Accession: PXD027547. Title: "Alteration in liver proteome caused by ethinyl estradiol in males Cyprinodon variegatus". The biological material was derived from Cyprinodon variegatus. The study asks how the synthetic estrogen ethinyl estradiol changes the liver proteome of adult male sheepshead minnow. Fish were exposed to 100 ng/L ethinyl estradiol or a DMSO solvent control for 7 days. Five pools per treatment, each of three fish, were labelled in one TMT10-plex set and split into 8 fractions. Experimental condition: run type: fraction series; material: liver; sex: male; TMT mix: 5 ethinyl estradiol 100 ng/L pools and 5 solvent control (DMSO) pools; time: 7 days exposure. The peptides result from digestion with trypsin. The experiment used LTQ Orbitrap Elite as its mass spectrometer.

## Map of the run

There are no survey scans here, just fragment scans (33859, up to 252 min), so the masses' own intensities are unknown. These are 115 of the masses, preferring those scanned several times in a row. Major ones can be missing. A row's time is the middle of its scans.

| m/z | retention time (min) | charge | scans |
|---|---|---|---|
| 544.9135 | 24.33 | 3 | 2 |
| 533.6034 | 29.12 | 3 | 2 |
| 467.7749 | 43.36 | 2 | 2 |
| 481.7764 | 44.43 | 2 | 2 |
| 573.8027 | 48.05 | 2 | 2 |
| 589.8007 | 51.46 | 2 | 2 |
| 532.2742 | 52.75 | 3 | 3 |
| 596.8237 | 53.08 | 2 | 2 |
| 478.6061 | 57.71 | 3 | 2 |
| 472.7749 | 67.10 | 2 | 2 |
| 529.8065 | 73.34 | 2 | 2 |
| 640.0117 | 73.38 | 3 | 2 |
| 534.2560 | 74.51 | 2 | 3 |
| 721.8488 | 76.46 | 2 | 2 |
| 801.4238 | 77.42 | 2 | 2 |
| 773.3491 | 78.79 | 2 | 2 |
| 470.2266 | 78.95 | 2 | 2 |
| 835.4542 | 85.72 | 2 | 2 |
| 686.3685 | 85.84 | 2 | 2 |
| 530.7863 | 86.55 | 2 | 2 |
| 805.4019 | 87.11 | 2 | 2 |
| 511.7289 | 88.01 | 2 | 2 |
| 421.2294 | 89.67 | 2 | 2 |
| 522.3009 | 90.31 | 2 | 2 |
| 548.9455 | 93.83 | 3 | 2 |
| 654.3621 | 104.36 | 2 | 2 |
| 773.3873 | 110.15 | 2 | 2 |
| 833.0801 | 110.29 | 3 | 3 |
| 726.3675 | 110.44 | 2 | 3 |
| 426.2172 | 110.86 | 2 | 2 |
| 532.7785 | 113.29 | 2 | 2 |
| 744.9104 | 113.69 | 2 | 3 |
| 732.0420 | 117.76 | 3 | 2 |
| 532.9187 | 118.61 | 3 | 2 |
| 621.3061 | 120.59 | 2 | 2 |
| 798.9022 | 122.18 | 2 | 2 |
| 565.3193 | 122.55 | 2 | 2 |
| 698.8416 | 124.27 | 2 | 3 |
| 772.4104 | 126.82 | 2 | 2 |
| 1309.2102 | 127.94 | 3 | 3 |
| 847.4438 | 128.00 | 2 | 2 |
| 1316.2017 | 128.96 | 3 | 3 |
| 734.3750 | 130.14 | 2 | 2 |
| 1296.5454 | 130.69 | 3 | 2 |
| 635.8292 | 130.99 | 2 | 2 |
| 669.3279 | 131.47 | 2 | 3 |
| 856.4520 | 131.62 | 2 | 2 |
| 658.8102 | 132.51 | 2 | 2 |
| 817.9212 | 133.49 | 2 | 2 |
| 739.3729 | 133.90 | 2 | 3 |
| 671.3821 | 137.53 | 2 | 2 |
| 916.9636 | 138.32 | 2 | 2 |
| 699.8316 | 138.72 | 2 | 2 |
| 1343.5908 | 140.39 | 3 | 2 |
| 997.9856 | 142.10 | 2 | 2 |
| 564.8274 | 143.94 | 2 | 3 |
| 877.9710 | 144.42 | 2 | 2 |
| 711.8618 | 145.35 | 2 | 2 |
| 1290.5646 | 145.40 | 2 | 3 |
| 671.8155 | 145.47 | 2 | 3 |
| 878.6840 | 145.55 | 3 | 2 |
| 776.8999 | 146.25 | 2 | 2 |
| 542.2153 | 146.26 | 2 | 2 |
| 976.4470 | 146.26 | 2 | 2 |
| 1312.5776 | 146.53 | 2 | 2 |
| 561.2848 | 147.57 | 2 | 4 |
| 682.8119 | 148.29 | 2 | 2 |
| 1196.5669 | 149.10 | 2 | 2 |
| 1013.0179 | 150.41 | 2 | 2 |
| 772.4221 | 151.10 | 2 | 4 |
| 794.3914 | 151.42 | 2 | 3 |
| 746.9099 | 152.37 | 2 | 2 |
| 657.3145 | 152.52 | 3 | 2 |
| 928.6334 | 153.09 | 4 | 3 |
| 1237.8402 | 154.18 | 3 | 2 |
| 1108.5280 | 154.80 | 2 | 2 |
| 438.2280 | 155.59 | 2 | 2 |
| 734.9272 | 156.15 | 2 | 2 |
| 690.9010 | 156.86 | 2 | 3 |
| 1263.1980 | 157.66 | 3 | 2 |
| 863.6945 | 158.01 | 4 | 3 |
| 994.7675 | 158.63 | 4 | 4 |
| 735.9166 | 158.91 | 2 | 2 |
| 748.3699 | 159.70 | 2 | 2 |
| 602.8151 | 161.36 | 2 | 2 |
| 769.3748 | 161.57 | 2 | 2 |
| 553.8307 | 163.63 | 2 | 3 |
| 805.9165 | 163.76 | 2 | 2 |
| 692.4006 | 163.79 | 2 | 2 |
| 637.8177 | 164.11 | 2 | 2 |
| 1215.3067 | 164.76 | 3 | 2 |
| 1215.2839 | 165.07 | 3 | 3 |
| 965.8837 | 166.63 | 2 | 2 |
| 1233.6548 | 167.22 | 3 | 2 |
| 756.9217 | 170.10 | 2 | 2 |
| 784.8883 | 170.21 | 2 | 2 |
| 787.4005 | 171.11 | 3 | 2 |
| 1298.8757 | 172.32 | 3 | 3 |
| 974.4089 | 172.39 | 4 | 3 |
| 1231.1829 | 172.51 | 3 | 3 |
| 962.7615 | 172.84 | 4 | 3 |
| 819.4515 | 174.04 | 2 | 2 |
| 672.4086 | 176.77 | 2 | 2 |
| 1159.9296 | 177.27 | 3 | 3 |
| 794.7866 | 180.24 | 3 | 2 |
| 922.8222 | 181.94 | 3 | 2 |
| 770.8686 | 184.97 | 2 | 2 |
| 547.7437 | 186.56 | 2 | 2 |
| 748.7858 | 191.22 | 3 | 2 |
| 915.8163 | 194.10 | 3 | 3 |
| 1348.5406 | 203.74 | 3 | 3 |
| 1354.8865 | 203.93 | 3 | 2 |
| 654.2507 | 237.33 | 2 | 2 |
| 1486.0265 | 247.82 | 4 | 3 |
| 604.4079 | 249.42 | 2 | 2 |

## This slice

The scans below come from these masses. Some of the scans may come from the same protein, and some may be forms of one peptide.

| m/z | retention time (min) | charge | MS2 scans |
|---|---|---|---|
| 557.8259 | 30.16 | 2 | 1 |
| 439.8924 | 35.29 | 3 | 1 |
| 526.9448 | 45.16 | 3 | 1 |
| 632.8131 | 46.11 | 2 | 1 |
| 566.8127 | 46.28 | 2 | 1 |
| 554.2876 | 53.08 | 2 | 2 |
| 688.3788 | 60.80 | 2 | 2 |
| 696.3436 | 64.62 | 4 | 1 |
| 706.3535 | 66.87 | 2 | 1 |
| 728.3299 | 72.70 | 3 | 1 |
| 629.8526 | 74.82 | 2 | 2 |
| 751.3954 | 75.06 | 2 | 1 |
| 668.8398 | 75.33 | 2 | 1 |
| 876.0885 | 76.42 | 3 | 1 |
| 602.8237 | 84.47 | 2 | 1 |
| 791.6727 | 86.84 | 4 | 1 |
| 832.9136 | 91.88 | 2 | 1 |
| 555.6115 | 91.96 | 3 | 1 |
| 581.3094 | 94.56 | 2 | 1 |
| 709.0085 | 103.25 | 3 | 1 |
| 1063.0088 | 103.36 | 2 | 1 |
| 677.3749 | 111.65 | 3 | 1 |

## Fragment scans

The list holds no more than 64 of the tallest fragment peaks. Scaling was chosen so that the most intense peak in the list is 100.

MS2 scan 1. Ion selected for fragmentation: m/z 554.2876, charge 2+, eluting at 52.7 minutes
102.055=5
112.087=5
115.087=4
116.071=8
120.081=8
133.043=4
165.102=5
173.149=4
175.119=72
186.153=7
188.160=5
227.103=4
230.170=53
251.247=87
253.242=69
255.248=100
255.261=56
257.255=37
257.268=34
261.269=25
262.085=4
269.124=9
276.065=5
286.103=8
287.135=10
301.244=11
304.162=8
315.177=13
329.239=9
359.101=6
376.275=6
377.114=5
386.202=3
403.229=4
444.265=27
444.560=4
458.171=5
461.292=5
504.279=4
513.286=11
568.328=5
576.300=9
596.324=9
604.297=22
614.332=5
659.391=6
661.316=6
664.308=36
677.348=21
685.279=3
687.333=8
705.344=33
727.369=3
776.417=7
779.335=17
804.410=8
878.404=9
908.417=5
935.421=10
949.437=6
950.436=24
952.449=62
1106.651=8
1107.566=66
Best match: [+229.1629]-VDC[+57.0215]TVER
Estimated confidence: almost certain
Fragment assignments: y1 175.119, precursor 1107.566, tag ion 230.170, y5 664.308, b4 705.344, b2 444.265, b3 604.297, a4 677.348, y6 779.335, a1 301.244, y2-NH3 287.135, b1 329.239, a3 576.300, b4-H2O 687.333, b5 804.410, y2 304.162, a5 776.417, int. DC[+57.0215]T-H2O 359.101, immonium E 102.055, immonium R-NH3 112.087, int. DC[+57.0215]T 377.114, immonium C(cam) 133.043, y3 403.229, y4 504.279, y3-NH3 386.202

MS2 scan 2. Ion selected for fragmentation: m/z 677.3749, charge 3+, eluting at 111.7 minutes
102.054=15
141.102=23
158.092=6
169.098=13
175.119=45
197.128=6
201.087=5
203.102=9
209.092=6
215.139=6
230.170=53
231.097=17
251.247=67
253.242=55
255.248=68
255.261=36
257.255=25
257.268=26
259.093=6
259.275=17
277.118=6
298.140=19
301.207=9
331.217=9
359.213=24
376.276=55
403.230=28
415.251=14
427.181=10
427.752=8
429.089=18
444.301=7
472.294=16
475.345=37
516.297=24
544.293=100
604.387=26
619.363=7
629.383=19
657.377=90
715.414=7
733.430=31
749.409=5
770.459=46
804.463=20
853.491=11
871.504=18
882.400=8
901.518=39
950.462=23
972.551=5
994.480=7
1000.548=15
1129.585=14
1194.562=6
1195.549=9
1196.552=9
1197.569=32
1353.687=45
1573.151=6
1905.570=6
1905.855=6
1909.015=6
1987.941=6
Best match: [+229.1629]-ANEILTEEPAEEVK[+229.1629]
Estimated confidence: almost certain
Fragment assignments: b3 544.293, b4 657.377, y1 376.276, tag ion 230.170, b5 770.459, y6 901.518, y2 475.345, y4 733.430, y3 604.387, a3 516.297, y5 804.463, a4 629.383, int. EPA 298.140, b6 871.504, b7 1000.548, immonium E 102.054, b8 1129.585, b2 415.251, b6-H2O 853.491, int. EEPA 427.181, b1 301.207, y4-H2O 715.414, a7 972.551

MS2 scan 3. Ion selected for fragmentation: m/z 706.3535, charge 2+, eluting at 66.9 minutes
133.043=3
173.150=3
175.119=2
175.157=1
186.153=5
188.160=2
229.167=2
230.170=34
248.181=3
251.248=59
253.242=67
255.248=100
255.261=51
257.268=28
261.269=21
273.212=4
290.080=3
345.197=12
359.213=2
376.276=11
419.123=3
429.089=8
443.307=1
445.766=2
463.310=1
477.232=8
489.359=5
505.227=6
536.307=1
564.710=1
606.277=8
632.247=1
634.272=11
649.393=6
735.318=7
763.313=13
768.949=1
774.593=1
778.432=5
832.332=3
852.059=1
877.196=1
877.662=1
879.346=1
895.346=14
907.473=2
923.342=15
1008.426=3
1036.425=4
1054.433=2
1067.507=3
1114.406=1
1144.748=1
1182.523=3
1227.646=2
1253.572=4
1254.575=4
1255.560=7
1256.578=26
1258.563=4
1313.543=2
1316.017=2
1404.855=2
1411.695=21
Best match: [+229.1629]-DC[+57.0215]EEC[+57.0215]IK[+229.1629]
Estimated confidence: almost certain
Fragment assignments: tag ion 230.170, precursor 1411.695, b5 923.342, a5 895.346, b4 763.313, b1 345.197, b3 634.272, y1 376.276, a2 477.232, a3 606.277, a4 735.318, y3 649.393, b2 505.227, y4 778.432, y2 489.359, b6 1036.425, a6 1008.426, immonium C(cam) 133.043, y6 1067.507, y5 907.473

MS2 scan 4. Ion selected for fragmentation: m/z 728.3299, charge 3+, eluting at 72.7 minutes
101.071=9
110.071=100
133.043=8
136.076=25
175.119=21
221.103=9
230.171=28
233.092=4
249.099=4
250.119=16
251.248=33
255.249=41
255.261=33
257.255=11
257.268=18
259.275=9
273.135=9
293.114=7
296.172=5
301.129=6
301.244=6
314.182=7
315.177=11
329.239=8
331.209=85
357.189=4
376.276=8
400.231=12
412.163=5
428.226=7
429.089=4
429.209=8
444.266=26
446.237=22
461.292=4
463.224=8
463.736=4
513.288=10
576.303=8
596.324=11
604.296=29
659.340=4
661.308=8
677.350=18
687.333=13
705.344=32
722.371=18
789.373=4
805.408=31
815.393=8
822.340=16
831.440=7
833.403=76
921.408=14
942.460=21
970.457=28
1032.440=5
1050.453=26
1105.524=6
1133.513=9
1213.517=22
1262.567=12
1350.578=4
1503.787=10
Best match: [+229.1629]-VDC[+57.0215]TQHYEVC[+57.0215]SEN[+0.9840]GVR
Estimated confidence: almost certain
Fragment assignments: immonium H 110.071, y3 331.209, b5 833.403, b4 705.344, a5 805.408, b3 604.296, b6 970.457, tag ion 230.171, y9 1050.453, b2 444.266, immonium Y 136.076, y10 1213.517, y4 446.237, y1 175.119, a4 677.350, y7 822.340, y8 921.408, b4-H2O 687.333, b8 1262.567, int. HY-CO 273.135, immonium Q 101.071, immonium C(cam) 133.043, b1 329.239, b5-H2O 815.393, a3 576.303, y4-NH3 429.209, y3-NH3 314.182, y4-H2O 428.226, int. YE 293.114, int. HY 301.129, a1 301.244, y9-H2O 1032.440, y11 1350.578

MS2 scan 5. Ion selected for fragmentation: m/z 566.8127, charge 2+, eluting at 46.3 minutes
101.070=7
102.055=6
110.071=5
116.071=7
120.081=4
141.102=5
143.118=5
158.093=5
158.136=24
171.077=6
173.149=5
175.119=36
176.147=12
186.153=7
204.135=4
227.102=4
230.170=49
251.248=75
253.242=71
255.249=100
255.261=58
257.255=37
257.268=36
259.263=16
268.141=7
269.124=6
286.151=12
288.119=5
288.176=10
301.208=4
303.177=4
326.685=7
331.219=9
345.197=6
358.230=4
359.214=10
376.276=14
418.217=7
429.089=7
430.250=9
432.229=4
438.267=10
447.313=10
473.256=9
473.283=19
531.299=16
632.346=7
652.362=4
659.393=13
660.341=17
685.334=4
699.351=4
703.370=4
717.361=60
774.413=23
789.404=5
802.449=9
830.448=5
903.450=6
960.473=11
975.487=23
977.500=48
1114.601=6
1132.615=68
Best match: [+229.1629]-EATEGIQR
Estimated confidence: almost certain
Fragment assignments: precursor 1132.615, b5 717.361, tag ion 230.170, y1 175.119, y7 774.413, y4 473.283, b4 660.341, b3 531.299, y2-NH3 286.151, b1 359.214, b2 430.250, a6 802.449, a1 331.219, immonium Q 101.070, a4 632.346, immonium E 102.055, b6 830.448, y1-NH3 158.093, int. TEG 288.119, y6 703.370, y2 303.177, b5-H2O 699.351

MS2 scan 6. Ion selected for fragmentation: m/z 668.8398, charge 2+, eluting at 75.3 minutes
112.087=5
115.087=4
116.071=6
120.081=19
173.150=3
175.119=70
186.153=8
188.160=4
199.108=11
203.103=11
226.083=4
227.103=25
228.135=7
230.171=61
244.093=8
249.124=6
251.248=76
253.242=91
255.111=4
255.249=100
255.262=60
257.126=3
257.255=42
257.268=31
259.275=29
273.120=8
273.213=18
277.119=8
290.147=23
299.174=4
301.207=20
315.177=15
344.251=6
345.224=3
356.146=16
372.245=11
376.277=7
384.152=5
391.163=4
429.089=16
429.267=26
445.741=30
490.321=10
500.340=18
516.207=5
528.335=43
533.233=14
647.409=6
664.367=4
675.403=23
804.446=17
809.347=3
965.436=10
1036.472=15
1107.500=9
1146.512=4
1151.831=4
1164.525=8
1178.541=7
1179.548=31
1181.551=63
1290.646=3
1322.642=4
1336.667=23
Best match: [+229.1629]-AAGVFENEDR
Estimated confidence: almost certain
Fragment assignments: y1 175.119, tag ion 230.171, b4 528.335, b3 429.267, precursor 1336.667, b5 675.403, y2 290.147, b1 301.207, immonium F 120.081, a4 500.340, a1 273.213, b6 804.446, y9 1036.472, y4 533.233, b2 372.245, y8 965.436, y2-NH3 273.120, int. AGV 228.135, a2 344.251, a5 647.409, immonium R-NH3 112.087, y4-NH3 516.207, int. FEN 391.163, y6 809.347

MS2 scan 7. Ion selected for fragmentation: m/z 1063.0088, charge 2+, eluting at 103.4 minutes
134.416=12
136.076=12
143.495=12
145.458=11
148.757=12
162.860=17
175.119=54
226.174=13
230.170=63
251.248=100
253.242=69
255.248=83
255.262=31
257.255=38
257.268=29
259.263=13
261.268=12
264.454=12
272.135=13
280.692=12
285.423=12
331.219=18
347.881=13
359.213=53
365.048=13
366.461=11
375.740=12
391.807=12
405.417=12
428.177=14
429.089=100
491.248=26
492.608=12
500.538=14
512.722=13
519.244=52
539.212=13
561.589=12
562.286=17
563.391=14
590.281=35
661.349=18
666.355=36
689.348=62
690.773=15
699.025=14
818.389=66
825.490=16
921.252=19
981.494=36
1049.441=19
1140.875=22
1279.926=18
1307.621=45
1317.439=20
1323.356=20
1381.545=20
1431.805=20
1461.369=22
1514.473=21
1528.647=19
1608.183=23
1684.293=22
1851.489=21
Best match: [+229.1629]-EC[+57.0215]AVEPNDTVDTLYNR
Estimated confidence: almost certain
Fragment assignments: b5 818.389, tag ion 230.170, b4 689.348, y1 175.119, b1 359.213, b2 519.244, y11 1307.621, y8 981.494, y5 666.355, b3 590.281, y8²⁺ 491.248, a1 331.219, a4 661.349, a3 562.286, int. PNDT 428.177, y2-NH3 272.135, immonium Y 136.076

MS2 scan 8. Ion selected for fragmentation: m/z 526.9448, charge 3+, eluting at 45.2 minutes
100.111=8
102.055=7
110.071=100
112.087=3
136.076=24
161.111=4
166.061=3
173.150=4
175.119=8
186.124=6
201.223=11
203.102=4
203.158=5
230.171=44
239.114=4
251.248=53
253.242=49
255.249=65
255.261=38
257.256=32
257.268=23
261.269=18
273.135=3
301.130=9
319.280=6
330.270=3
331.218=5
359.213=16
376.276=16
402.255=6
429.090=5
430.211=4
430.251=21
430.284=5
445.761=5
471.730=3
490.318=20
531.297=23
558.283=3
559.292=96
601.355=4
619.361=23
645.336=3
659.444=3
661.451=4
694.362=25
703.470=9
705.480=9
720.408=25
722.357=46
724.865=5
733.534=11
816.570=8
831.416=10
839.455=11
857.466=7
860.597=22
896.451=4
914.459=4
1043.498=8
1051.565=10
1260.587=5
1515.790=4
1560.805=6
Best match: [+229.1629]-EAEYHTENK[+229.1629]
Estimated confidence: almost certain
Fragment assignments: immonium H 110.071, b3 559.292, b4 722.357, tag ion 230.171, a4 694.362, y4 720.408, immonium Y 136.076, a3 531.297, y3 619.361, b2 430.251, y2 490.318, y1 376.276, b1 359.213, y5-H2O 839.455, int. YH 301.130, immonium E 102.055, y5 857.466, a2 402.255, a1 331.218, b5²⁺ 430.211, y3-H2O 601.355, int. HT 239.114, b6-H2O²⁺ 471.730, int. YH-CO 273.135

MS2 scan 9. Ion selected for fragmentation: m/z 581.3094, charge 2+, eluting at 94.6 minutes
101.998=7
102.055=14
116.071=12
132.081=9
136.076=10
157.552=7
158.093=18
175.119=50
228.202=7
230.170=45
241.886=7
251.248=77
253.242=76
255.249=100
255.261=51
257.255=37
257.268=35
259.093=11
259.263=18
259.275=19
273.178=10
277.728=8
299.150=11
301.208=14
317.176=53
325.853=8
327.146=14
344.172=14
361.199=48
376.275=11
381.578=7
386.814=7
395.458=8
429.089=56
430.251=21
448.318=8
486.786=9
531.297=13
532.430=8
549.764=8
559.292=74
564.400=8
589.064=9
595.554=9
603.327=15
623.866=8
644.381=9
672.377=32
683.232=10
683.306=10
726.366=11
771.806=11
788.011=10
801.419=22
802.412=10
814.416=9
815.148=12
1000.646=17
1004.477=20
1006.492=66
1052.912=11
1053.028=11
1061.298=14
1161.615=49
Best match: [+229.1629]-AEELEWR
Estimated confidence: highly likely
Fragment assignments: b3 559.292, y1 175.119, precursor 1161.615, y2 361.199, tag ion 230.170, b4 672.377, b5 801.419, b2 430.251, y1-NH3 158.093, y4 603.327, immonium E 102.055, b1 301.208, y2-NH3 344.172, a3 531.297, a4 644.381

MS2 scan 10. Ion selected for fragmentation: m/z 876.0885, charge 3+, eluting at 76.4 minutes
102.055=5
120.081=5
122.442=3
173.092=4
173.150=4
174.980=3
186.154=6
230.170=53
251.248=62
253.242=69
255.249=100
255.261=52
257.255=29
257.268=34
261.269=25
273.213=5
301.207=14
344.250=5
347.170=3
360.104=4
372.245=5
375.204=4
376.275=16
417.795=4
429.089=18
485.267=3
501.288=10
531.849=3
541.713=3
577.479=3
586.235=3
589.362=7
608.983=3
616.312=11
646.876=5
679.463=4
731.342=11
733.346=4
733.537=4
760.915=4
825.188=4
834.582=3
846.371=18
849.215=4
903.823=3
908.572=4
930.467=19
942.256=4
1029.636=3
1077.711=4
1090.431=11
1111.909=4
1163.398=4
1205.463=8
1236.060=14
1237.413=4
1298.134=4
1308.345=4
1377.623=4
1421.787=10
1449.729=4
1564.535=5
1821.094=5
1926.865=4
Best match: [+229.1629]-AAEDDDEDDEDDVETK[+229.1629]K[+229.1629]
Estimated confidence: almost certain
Fragment assignments: tag ion 230.170, b6 846.371, y1 376.275, b1 301.207, b5 731.342, b8 1090.431, b4 616.312, y8 1421.787, b3 501.288, b9 1205.463, y6²⁺ 589.362, a2 344.250, immonium E 102.055, a1 273.213, y7²⁺ 646.876, b2 372.245, int. EDD 360.104, y3²⁺ 417.795, y2 733.537, y3 834.582, y5²⁺ 531.849

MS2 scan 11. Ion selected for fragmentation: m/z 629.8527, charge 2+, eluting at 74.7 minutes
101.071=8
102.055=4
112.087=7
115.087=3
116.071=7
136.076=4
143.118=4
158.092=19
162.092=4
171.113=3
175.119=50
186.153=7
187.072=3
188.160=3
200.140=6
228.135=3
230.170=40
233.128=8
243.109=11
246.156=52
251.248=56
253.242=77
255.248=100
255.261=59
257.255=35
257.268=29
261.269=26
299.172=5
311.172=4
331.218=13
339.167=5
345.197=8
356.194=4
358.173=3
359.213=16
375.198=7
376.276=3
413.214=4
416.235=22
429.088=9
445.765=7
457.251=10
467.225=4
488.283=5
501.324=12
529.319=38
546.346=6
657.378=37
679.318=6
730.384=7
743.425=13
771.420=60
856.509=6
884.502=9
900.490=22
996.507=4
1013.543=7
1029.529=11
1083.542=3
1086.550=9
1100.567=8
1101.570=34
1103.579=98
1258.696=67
Best match: [+229.1629]-EGLQNIEAR
Estimated confidence: almost certain
Fragment assignments: precursor 1258.696, b5 771.420, y2 246.156, y1 175.119, tag ion 230.170, b3 529.319, b4 657.378, b2 416.235, y8 900.490, y1-NH3 158.092, b1 359.213, a1 331.218, a5 743.425, a3 501.324, b6 884.502, immonium Q 101.071, b7 1013.543, immonium R-NH3 112.087, y3 375.198, y6 730.384, a6 856.509, y4 488.283, int. GLQ 299.172, int. GLQN 413.214, int. LQN 356.194, immonium E 102.055, y3-NH3 358.173

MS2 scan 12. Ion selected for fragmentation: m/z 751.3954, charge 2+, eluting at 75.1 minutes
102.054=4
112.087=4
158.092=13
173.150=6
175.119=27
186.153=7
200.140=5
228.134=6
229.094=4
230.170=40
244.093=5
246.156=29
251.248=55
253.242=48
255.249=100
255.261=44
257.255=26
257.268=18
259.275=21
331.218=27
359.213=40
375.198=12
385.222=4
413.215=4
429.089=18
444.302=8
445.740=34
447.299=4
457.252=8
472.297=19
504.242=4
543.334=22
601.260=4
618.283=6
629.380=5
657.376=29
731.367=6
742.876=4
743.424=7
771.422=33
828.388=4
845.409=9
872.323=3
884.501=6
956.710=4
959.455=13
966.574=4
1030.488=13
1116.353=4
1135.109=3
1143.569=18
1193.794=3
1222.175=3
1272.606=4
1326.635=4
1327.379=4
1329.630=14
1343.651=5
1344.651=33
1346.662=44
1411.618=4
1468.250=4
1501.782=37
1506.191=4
Best match: [+229.1629]-ELANNLNEEAR
Estimated confidence: almost certain
Fragment assignments: b1 359.213, tag ion 230.170, precursor 1501.782, b5 771.422, b4 657.376, y2 246.156, y1 175.119, a1 331.218, b3 543.334, b2 472.297, y10 1143.569, y8 959.455, y1-NH3 158.092, y9 1030.488, y3 375.198, y7 845.409, a2 444.302, a5 743.424, b6 884.501, y6 731.367, y5 618.283, a4 629.380, y4 504.242, int. LANN 413.215, y5-NH3 601.260, immonium R-NH3 112.087, y7-NH3 828.388, precursor-NH3²⁺ 742.876, immonium E 102.054

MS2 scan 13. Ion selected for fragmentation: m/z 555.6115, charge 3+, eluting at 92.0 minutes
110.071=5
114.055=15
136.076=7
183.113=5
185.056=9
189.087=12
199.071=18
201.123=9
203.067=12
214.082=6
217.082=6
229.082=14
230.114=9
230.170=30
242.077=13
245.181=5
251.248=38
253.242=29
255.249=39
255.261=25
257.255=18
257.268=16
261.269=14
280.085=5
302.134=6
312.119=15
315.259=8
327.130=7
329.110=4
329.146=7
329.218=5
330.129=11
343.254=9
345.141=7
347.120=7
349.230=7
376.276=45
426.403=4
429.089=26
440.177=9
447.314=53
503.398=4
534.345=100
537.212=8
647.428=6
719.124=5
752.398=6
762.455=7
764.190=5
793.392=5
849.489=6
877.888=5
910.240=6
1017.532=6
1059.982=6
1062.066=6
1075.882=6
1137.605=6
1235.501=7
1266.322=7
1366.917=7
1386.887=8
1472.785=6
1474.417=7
Best match: [+42.0106]-ADTQVDSGSDISAK[+229.1629]
Estimated confidence: almost certain
Fragment assignments: y3 534.345, y2 447.314, y1 376.276, tag ion 230.170, b3-H2O 312.119, b1 114.055, b2 229.082, b3 330.129, b4-H2O 440.177, int. DTQ-H2O 327.130, int. DTQ 345.141, y5 762.455, int. DSGS 347.120, a3 302.134, y4 647.428, y6 849.489

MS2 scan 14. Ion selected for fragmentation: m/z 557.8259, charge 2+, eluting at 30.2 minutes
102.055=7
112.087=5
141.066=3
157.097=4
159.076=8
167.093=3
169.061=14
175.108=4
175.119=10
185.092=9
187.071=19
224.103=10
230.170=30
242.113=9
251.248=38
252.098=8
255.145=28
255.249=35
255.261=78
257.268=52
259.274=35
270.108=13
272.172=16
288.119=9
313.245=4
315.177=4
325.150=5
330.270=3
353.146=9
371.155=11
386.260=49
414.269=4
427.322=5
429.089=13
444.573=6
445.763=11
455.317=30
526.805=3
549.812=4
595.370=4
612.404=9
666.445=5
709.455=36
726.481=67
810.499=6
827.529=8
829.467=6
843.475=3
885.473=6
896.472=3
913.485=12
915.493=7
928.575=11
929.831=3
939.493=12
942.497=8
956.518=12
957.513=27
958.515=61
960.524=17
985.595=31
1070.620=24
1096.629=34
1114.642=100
Best match: EGTTPK[+229.1629]PR
Estimated confidence: almost certain
Fragment assignments: precursor 1114.642, y4 726.481, y4-NH3 709.455, y7 985.595, tag ion 230.170, y2-NH3 255.145, b2 187.071, y2 272.172, b2-H2O 169.061, b3-H2O 270.108, y6 928.575, b4-H2O 371.155, y1 175.119, y3-NH3 612.404, b3 288.119, y5 827.529, a2 159.076, a1 102.055, y5-NH3 810.499, immonium R-NH3 112.087, y5²⁺ 414.269, b6 843.475

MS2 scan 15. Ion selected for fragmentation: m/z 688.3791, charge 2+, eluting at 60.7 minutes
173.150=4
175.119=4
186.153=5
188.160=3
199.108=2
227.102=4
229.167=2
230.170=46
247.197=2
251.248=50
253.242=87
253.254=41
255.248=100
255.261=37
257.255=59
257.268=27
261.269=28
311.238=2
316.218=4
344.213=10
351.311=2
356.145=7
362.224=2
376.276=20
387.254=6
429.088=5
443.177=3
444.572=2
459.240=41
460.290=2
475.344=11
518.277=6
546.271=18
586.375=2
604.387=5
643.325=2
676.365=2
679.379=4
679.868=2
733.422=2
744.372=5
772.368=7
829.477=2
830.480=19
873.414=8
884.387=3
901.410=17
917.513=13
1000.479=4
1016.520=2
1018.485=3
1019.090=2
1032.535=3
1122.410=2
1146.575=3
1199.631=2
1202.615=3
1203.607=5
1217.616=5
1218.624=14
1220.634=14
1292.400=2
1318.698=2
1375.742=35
Best match: [+229.1629]-NDSPEEVK[+229.1629]
Estimated confidence: almost certain
Fragment assignments: tag ion 230.170, b2 459.240, precursor 1375.742, y1 376.276, y5 830.480, b3 546.271, b6 901.410, y6 917.513, y2 475.344, b1 344.213, a6 873.414, b5 772.368, int. PEE 356.145, a3 518.277, y3 604.387, a5 744.372, a1 316.218, b7 1000.479, int. SPEE 443.177, b6-NH3 884.387, y7 1032.535, precursor-NH3²⁺ 679.868, y4 733.422, y3-H2O 586.375, b4 643.325

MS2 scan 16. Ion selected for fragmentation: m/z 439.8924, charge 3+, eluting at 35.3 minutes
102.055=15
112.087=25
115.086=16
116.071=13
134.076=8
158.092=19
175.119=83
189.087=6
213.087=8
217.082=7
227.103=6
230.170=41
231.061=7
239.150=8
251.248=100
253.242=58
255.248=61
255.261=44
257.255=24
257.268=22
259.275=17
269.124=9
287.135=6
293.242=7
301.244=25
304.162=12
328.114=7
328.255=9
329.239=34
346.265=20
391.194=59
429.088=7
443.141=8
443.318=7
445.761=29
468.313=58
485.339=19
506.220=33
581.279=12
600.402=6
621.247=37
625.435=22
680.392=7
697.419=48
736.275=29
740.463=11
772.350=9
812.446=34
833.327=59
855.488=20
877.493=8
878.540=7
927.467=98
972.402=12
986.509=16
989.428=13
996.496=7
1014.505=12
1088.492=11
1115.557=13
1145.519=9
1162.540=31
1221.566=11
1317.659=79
Best match: [+229.1629]-VRPDDDSER
Estimated confidence: almost certain
Fragment assignments: b6 927.467, y1 175.119, precursor 1317.659, y7 833.327, y3 391.194, b2-NH3 468.313, b4 697.419, tag ion 230.170, y5 621.247, b5 812.446, b1 329.239, y4 506.220, y6 736.275, a1 301.244, immonium R-NH3 112.087, y1-NH3 158.092, b2 485.339, a7 986.509, immonium E 102.055, y8 989.428, y8-NH3 972.402, y2 304.162, b7 1014.505, int. PD 213.087, int. PDDD 443.141, int. SE 217.082, b7-H2O 996.496, int. PDD 328.114, b4-NH3 680.392, int. DD 231.061, y2-NH3 287.135, int. SE-CO 189.087

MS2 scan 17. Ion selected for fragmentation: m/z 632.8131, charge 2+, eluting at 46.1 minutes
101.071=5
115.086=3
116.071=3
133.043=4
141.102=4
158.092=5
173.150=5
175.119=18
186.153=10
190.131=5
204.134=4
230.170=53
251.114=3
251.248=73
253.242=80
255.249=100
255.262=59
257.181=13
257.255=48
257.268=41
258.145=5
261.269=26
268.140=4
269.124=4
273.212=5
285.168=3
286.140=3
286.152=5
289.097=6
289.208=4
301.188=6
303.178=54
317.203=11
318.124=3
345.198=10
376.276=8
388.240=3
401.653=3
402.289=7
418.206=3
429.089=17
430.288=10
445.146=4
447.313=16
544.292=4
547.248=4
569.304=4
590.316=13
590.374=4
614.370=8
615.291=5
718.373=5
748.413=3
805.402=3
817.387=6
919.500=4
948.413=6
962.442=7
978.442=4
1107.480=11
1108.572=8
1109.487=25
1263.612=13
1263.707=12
Best match: [+229.1629]-SLC[+57.0215]QEDQR
Estimated confidence: highly likely
Fragment assignments: y2 303.178, tag ion 230.170, y1 175.119, b3 590.316, b1 317.203, b2 430.288, a2 402.289, b6 962.442, y7 948.413, immonium Q 101.071, b4 718.373, y2-NH3 286.152, y1-NH3 158.092, immonium C(cam) 133.043, a1 289.208, y4 547.248, y3 418.206, y2-H2O 285.168

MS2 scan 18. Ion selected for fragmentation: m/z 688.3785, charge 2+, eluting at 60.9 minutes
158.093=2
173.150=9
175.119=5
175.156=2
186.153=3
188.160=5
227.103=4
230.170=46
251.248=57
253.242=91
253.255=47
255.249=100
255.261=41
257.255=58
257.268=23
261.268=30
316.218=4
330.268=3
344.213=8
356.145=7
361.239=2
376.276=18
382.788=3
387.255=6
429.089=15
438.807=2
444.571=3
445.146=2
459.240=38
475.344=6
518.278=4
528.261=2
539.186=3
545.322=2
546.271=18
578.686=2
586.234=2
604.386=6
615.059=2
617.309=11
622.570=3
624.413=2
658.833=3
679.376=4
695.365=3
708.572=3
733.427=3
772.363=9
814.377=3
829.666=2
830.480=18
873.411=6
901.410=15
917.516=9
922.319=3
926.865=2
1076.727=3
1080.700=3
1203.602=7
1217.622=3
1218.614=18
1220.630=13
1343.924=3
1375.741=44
Same precursor as scan 15 and at about the same time. The peaks in common include that scan's b5, b6, y1, y2, y3, y4, y5 and y6.
Best match: [+229.1629]-NDSPEEVK[+229.1629]
Estimated confidence: almost certain
Fragment assignments: tag ion 230.170, precursor 1375.741, b2 459.240, y1 376.276, y5 830.480, b3 546.271, b6 901.410, y6 917.516, b5 772.363, b1 344.213, y3 604.386, a6 873.411, y2 475.344, precursor-H2O²⁺ 679.376, a1 316.218, a3 518.278, y4 733.427, b3-H2O 528.261

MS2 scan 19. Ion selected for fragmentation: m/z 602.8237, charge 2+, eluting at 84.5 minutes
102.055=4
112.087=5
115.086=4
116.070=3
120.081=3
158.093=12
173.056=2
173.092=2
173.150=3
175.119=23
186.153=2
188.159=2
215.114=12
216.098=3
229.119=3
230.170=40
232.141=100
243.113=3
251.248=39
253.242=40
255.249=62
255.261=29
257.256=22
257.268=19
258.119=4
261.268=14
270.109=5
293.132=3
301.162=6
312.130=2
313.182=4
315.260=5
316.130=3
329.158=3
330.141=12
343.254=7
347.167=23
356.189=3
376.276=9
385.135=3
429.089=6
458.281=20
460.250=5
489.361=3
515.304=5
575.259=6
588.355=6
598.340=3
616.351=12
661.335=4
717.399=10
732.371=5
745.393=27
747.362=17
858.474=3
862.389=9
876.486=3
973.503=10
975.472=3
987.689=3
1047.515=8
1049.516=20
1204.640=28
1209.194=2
Best match: [+229.1629]-LDGTELN[+0.9840]GR
Estimated confidence: almost certain
Fragment assignments: y2 232.141, tag ion 230.170, precursor 1204.640, b5 745.393, y3 347.167, y1 175.119, b2 458.281, y7 747.362, b4 616.351, y1-NH3 158.093, y2-NH3 215.114, y3-NH3 330.141, a5 717.399, b7 973.503, y8 862.389, b1 343.254, a4 588.355, y4 460.250, b3 515.304, a1 315.260, immonium R-NH3 112.087, immonium E 102.055, b6 858.474, b4-H2O 598.340, y3-H2O 329.158, int. LN[+0.9840] 229.119, int. DG 173.056

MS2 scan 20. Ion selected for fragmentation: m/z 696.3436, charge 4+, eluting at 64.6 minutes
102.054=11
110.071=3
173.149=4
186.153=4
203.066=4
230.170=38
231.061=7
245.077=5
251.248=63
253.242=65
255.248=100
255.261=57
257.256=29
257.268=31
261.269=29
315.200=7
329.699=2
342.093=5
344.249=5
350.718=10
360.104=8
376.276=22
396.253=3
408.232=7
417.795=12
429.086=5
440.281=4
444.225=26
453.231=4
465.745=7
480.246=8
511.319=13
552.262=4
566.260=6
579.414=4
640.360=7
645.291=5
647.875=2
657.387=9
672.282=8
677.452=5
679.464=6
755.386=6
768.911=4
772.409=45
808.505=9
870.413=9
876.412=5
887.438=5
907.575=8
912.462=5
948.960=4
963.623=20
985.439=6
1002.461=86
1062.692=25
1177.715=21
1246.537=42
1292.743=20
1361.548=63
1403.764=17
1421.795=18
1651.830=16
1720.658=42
Compared with scan 10, this peptide measures about 156.10 Da heavier. Shared peaks include scan 10's y1, y3²⁺ and y8. Shifted by that mass: scan 10's b3 to 657.387 (b4 here), b4 to 772.409 (b5 here), b5 to 887.438 (b6 here), b6 to 1002.461 (b7 here), b8 to 1246.537 (b9 here).
Best match: [+229.1629]-RAAEDDDEDDEDDVETK[+229.1629]K[+229.1629]
Estimated confidence: almost certain
Fragment assignments: b7 1002.461, b10 1361.548, b5 772.409, b9 1246.537, b13 1720.658, tag ion 230.170, b6²⁺ 444.225, y5 1062.692, y1 376.276, y6 1177.715, y4 963.623, y7 1292.743, y8 1421.795, y8-H2O 1403.764, y10 1651.830, b3-NH3 511.319, y3²⁺ 417.795, immonium E 102.054, b6-NH3 870.413, b4 657.387, b10-H2O²⁺ 672.282, int. EDD 360.104, b4-NH3 640.360, int. DD 231.061, b8²⁺ 566.260, b5-NH3 755.386, b7-NH3 985.439, int. ED 245.077, b6 887.438, int. EDD-H2O 342.093, y9²⁺ 768.911, int. DD-CO 203.066, b2-NH3 440.281

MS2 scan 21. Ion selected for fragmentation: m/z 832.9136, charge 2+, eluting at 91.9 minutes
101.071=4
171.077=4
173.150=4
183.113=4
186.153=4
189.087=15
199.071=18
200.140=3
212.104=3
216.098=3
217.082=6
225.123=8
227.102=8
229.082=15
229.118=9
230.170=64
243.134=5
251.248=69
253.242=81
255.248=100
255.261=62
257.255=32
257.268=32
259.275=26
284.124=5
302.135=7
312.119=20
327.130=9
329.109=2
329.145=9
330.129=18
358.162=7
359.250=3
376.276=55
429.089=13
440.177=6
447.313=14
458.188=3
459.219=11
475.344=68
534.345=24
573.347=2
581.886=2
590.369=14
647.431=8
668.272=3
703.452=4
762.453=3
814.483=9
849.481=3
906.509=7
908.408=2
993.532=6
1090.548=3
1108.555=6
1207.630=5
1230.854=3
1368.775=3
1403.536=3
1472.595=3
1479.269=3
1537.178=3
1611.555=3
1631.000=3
The same neutral mass as scan 13, in a different charge state and at about the same time. Recurring here: scan 13's b2, b3, y1, y2, y3, y4, y5 and y6.
Best match: [+42.0106]-ADTQVDSGSDISAK[+229.1629]
Estimated confidence: almost certain
Fragment assignments: tag ion 230.170, y1 376.276, y3 534.345, b3-H2O 312.119, b3 330.129, b2 229.082, y2 447.313, y4 647.431, y7 906.509, a3 302.135, b4-H2O 440.177, y8 993.532, y10 1207.630, immonium Q 101.071, y5 762.453, y6 849.481, y9-H2O 1090.548, b4 458.188, y1-NH3 359.250

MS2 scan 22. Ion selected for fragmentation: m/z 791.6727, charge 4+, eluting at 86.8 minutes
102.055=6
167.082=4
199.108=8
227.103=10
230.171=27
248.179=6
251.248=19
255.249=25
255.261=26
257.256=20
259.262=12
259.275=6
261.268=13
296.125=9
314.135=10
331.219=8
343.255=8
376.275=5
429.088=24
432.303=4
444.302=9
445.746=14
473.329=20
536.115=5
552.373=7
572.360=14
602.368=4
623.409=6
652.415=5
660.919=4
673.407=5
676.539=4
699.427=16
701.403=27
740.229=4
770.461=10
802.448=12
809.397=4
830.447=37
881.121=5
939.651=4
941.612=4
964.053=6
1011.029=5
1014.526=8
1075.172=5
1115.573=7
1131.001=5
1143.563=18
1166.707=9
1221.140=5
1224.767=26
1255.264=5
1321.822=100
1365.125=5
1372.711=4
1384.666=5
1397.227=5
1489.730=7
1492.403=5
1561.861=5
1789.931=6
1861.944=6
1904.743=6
Best match: [+229.1629]-TLQEEPSEPESEQEPPK[+229.1629]APEPK[+229.1629]
Estimated confidence: almost certain
Fragment assignments: y8 1321.822, b5 830.447, b4 701.403, tag ion 230.171, y7 1224.767, y2 473.329, b8 1143.563, y4 699.427, b3 572.360, a5 802.448, int. EPS 314.135, y5 770.461, int. EP 227.103, int. EPS-H2O 296.125, b2 444.302, int. EP-CO 199.108, b7 1014.526, b1 331.219, int. PPK[+229.1629] 552.373, a8 1115.573, int. PPK[+229.1629]A 623.409, immonium E 102.055, a4 673.407, y1 376.275, y8-H2O²⁺ 652.415, y3 602.368

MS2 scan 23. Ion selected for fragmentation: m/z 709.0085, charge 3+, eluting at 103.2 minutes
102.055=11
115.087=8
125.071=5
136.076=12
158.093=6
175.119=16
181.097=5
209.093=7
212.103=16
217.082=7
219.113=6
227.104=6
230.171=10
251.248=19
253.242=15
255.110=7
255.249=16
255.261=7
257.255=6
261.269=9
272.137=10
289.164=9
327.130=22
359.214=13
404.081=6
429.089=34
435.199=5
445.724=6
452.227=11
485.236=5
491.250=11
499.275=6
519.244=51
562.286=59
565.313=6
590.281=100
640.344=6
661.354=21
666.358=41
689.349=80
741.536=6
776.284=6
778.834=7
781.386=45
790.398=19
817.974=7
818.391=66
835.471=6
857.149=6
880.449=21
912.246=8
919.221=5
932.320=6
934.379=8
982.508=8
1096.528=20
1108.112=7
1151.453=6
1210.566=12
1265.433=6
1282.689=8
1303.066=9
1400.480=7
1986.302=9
The same neutral mass as scan 7, in a different charge state and at about the same time. Recurring here: scan 7's b1, b2, b3, b4, b5, y1, y5 and y8²⁺.
Best match: [+229.1629]-EC[+57.0215]AVEPNDTVDTLYNR
Estimated confidence: almost certain
Fragment assignments: b3 590.281, b4 689.349, b5 818.391, a3 562.286, b2 519.244, y6 781.386, y5 666.358, int. PND 327.130, y7 880.449, a4 661.354, y9 1096.528, a5 790.398, y1 175.119, int. PN 212.103, b1 359.214, immonium Y 136.076, y10 1210.566, y8²⁺ 491.250, y3 452.227, immonium E 102.055, y2-NH3 272.137, tag ion 230.171, y2 289.164, int. DT 217.082, int. EP-H2O 209.093, y1-NH3 158.093, int. EP 227.104, y4 565.313, y3-NH3 435.199

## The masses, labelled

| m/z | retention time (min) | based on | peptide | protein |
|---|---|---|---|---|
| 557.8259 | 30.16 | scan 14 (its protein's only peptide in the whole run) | EGTTPK[+229.1629]PR | Ribosomal protein L37 (A0A3Q2G6W4) (rests on one peptide) |
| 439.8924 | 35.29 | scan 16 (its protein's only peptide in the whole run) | [+229.1629]-VRPDDDSER | Galectin (A0A3Q2CVC3) (rests on one peptide) |
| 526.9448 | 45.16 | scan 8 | [+229.1629]-EAEYHTENK[+229.1629] | Gamma-soluble NSF attachment protein (A0A3Q2CBV1) |
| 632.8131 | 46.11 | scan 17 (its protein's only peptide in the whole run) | [+229.1629]-SLC[+57.0215]QEDQR | Plakophilin 3b (A0A3Q2CJP1) (rests on one peptide) |
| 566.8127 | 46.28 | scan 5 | [+229.1629]-EATEGIQR | Stress-induced-phosphoprotein 1 (A0A3Q2DAR3) |
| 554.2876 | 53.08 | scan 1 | [+229.1629]-VDC[+57.0215]TVER | Thioredoxin domain-containing protein 5 (A0A3Q2FDT6) |
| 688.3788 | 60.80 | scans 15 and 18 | [+229.1629]-NDSPEEVK[+229.1629] | Stress-induced-phosphoprotein 1 (A0A3Q2DAR3) |
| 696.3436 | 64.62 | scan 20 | [+229.1629]-RAAEDDDEDDEDDVETK[+229.1629]K[+229.1629] | Prothymosin alpha b (A0A3Q2EBY2) |
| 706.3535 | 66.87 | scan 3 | [+229.1629]-DC[+57.0215]EEC[+57.0215]IK[+229.1629] | Stress-induced-phosphoprotein 1 (A0A3Q2DAR3) |
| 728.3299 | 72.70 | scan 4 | [+229.1629]-VDC[+57.0215]TQHYEVC[+57.0215]SEN[+0.9840]GVR | Thioredoxin domain-containing protein 5 (A0A3Q2FDT6) |
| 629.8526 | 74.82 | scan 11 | [+229.1629]-EGLQNIEAR | Stress-induced-phosphoprotein 1 (A0A3Q2DAR3) |
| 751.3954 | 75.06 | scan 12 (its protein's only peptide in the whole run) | [+229.1629]-ELANNLNEEAR | FACT complex subunit (A0A3Q2D3C2) (rests on one peptide) |
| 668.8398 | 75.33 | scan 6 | [+229.1629]-AAGVFENEDR | Gamma-soluble NSF attachment protein (A0A3Q2CBV1) |
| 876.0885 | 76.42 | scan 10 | [+229.1629]-AAEDDDEDDEDDVETK[+229.1629]K[+229.1629] | Prothymosin alpha b (A0A3Q2EBY2) |
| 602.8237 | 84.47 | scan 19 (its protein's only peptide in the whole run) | [+229.1629]-LDGTELN[+0.9840]GR | Serine and arginine rich splicing factor 5a (A0A3Q2GM83) (rests on one peptide) |
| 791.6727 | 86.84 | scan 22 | [+229.1629]-TLQEEPSEPESEQEPPK[+229.1629]APEPK[+229.1629] | Thioredoxin domain-containing protein 5 (A0A3Q2FDT6) |
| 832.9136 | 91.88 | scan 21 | [+42.0106]-ADTQVDSGSDISAK[+229.1629] | Prothymosin alpha b (A0A3Q2EBY2) |
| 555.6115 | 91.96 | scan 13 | [+42.0106]-ADTQVDSGSDISAK[+229.1629] | Prothymosin alpha b (A0A3Q2EBY2) |
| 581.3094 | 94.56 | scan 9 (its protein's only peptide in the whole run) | [+229.1629]-AEELEWR | Phosducin-like protein 3 (A0A3Q2DFD7) (rests on one peptide) |
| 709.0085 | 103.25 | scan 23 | [+229.1629]-EC[+57.0215]AVEPNDTVDTLYNR | 10-formyltetrahydrofolate dehydrogenase (A0A3Q2EJ96) |
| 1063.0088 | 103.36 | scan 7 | [+229.1629]-EC[+57.0215]AVEPNDTVDTLYNR | 10-formyltetrahydrofolate dehydrogenase (A0A3Q2EJ96) |
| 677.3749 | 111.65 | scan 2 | [+229.1629]-ANEILTEEPAEEVK[+229.1629] | Thioredoxin domain-containing protein 5 (A0A3Q2FDT6) |

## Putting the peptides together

- Scans 1, 2, 4 and 22: 4 peptides of Thioredoxin domain-containing protein 5 (A0A3Q2FDT6). These scans cover residues 142-163, 220-235, 287-300 and 358-364 of its 411 residues.
- Scans 3, 5, 11, 15 and 18: 4 peptides of Stress-induced-phosphoprotein 1 (A0A3Q2DAR3). These scans cover residues 110-118, 416-422, 463-470 and 479-486 of its 543 residues.
- Scans 6 and 8: 2 peptides of Gamma-soluble NSF attachment protein (A0A3Q2CBV1). These scans cover residues 61-69 and 134-143 of its 306 residues.
- Scans 10, 13, 20 and 21: 3 peptides of Prothymosin alpha b (A0A3Q2EBY2). These scans cover residues 2-15 and 84-101 of its 108 residues.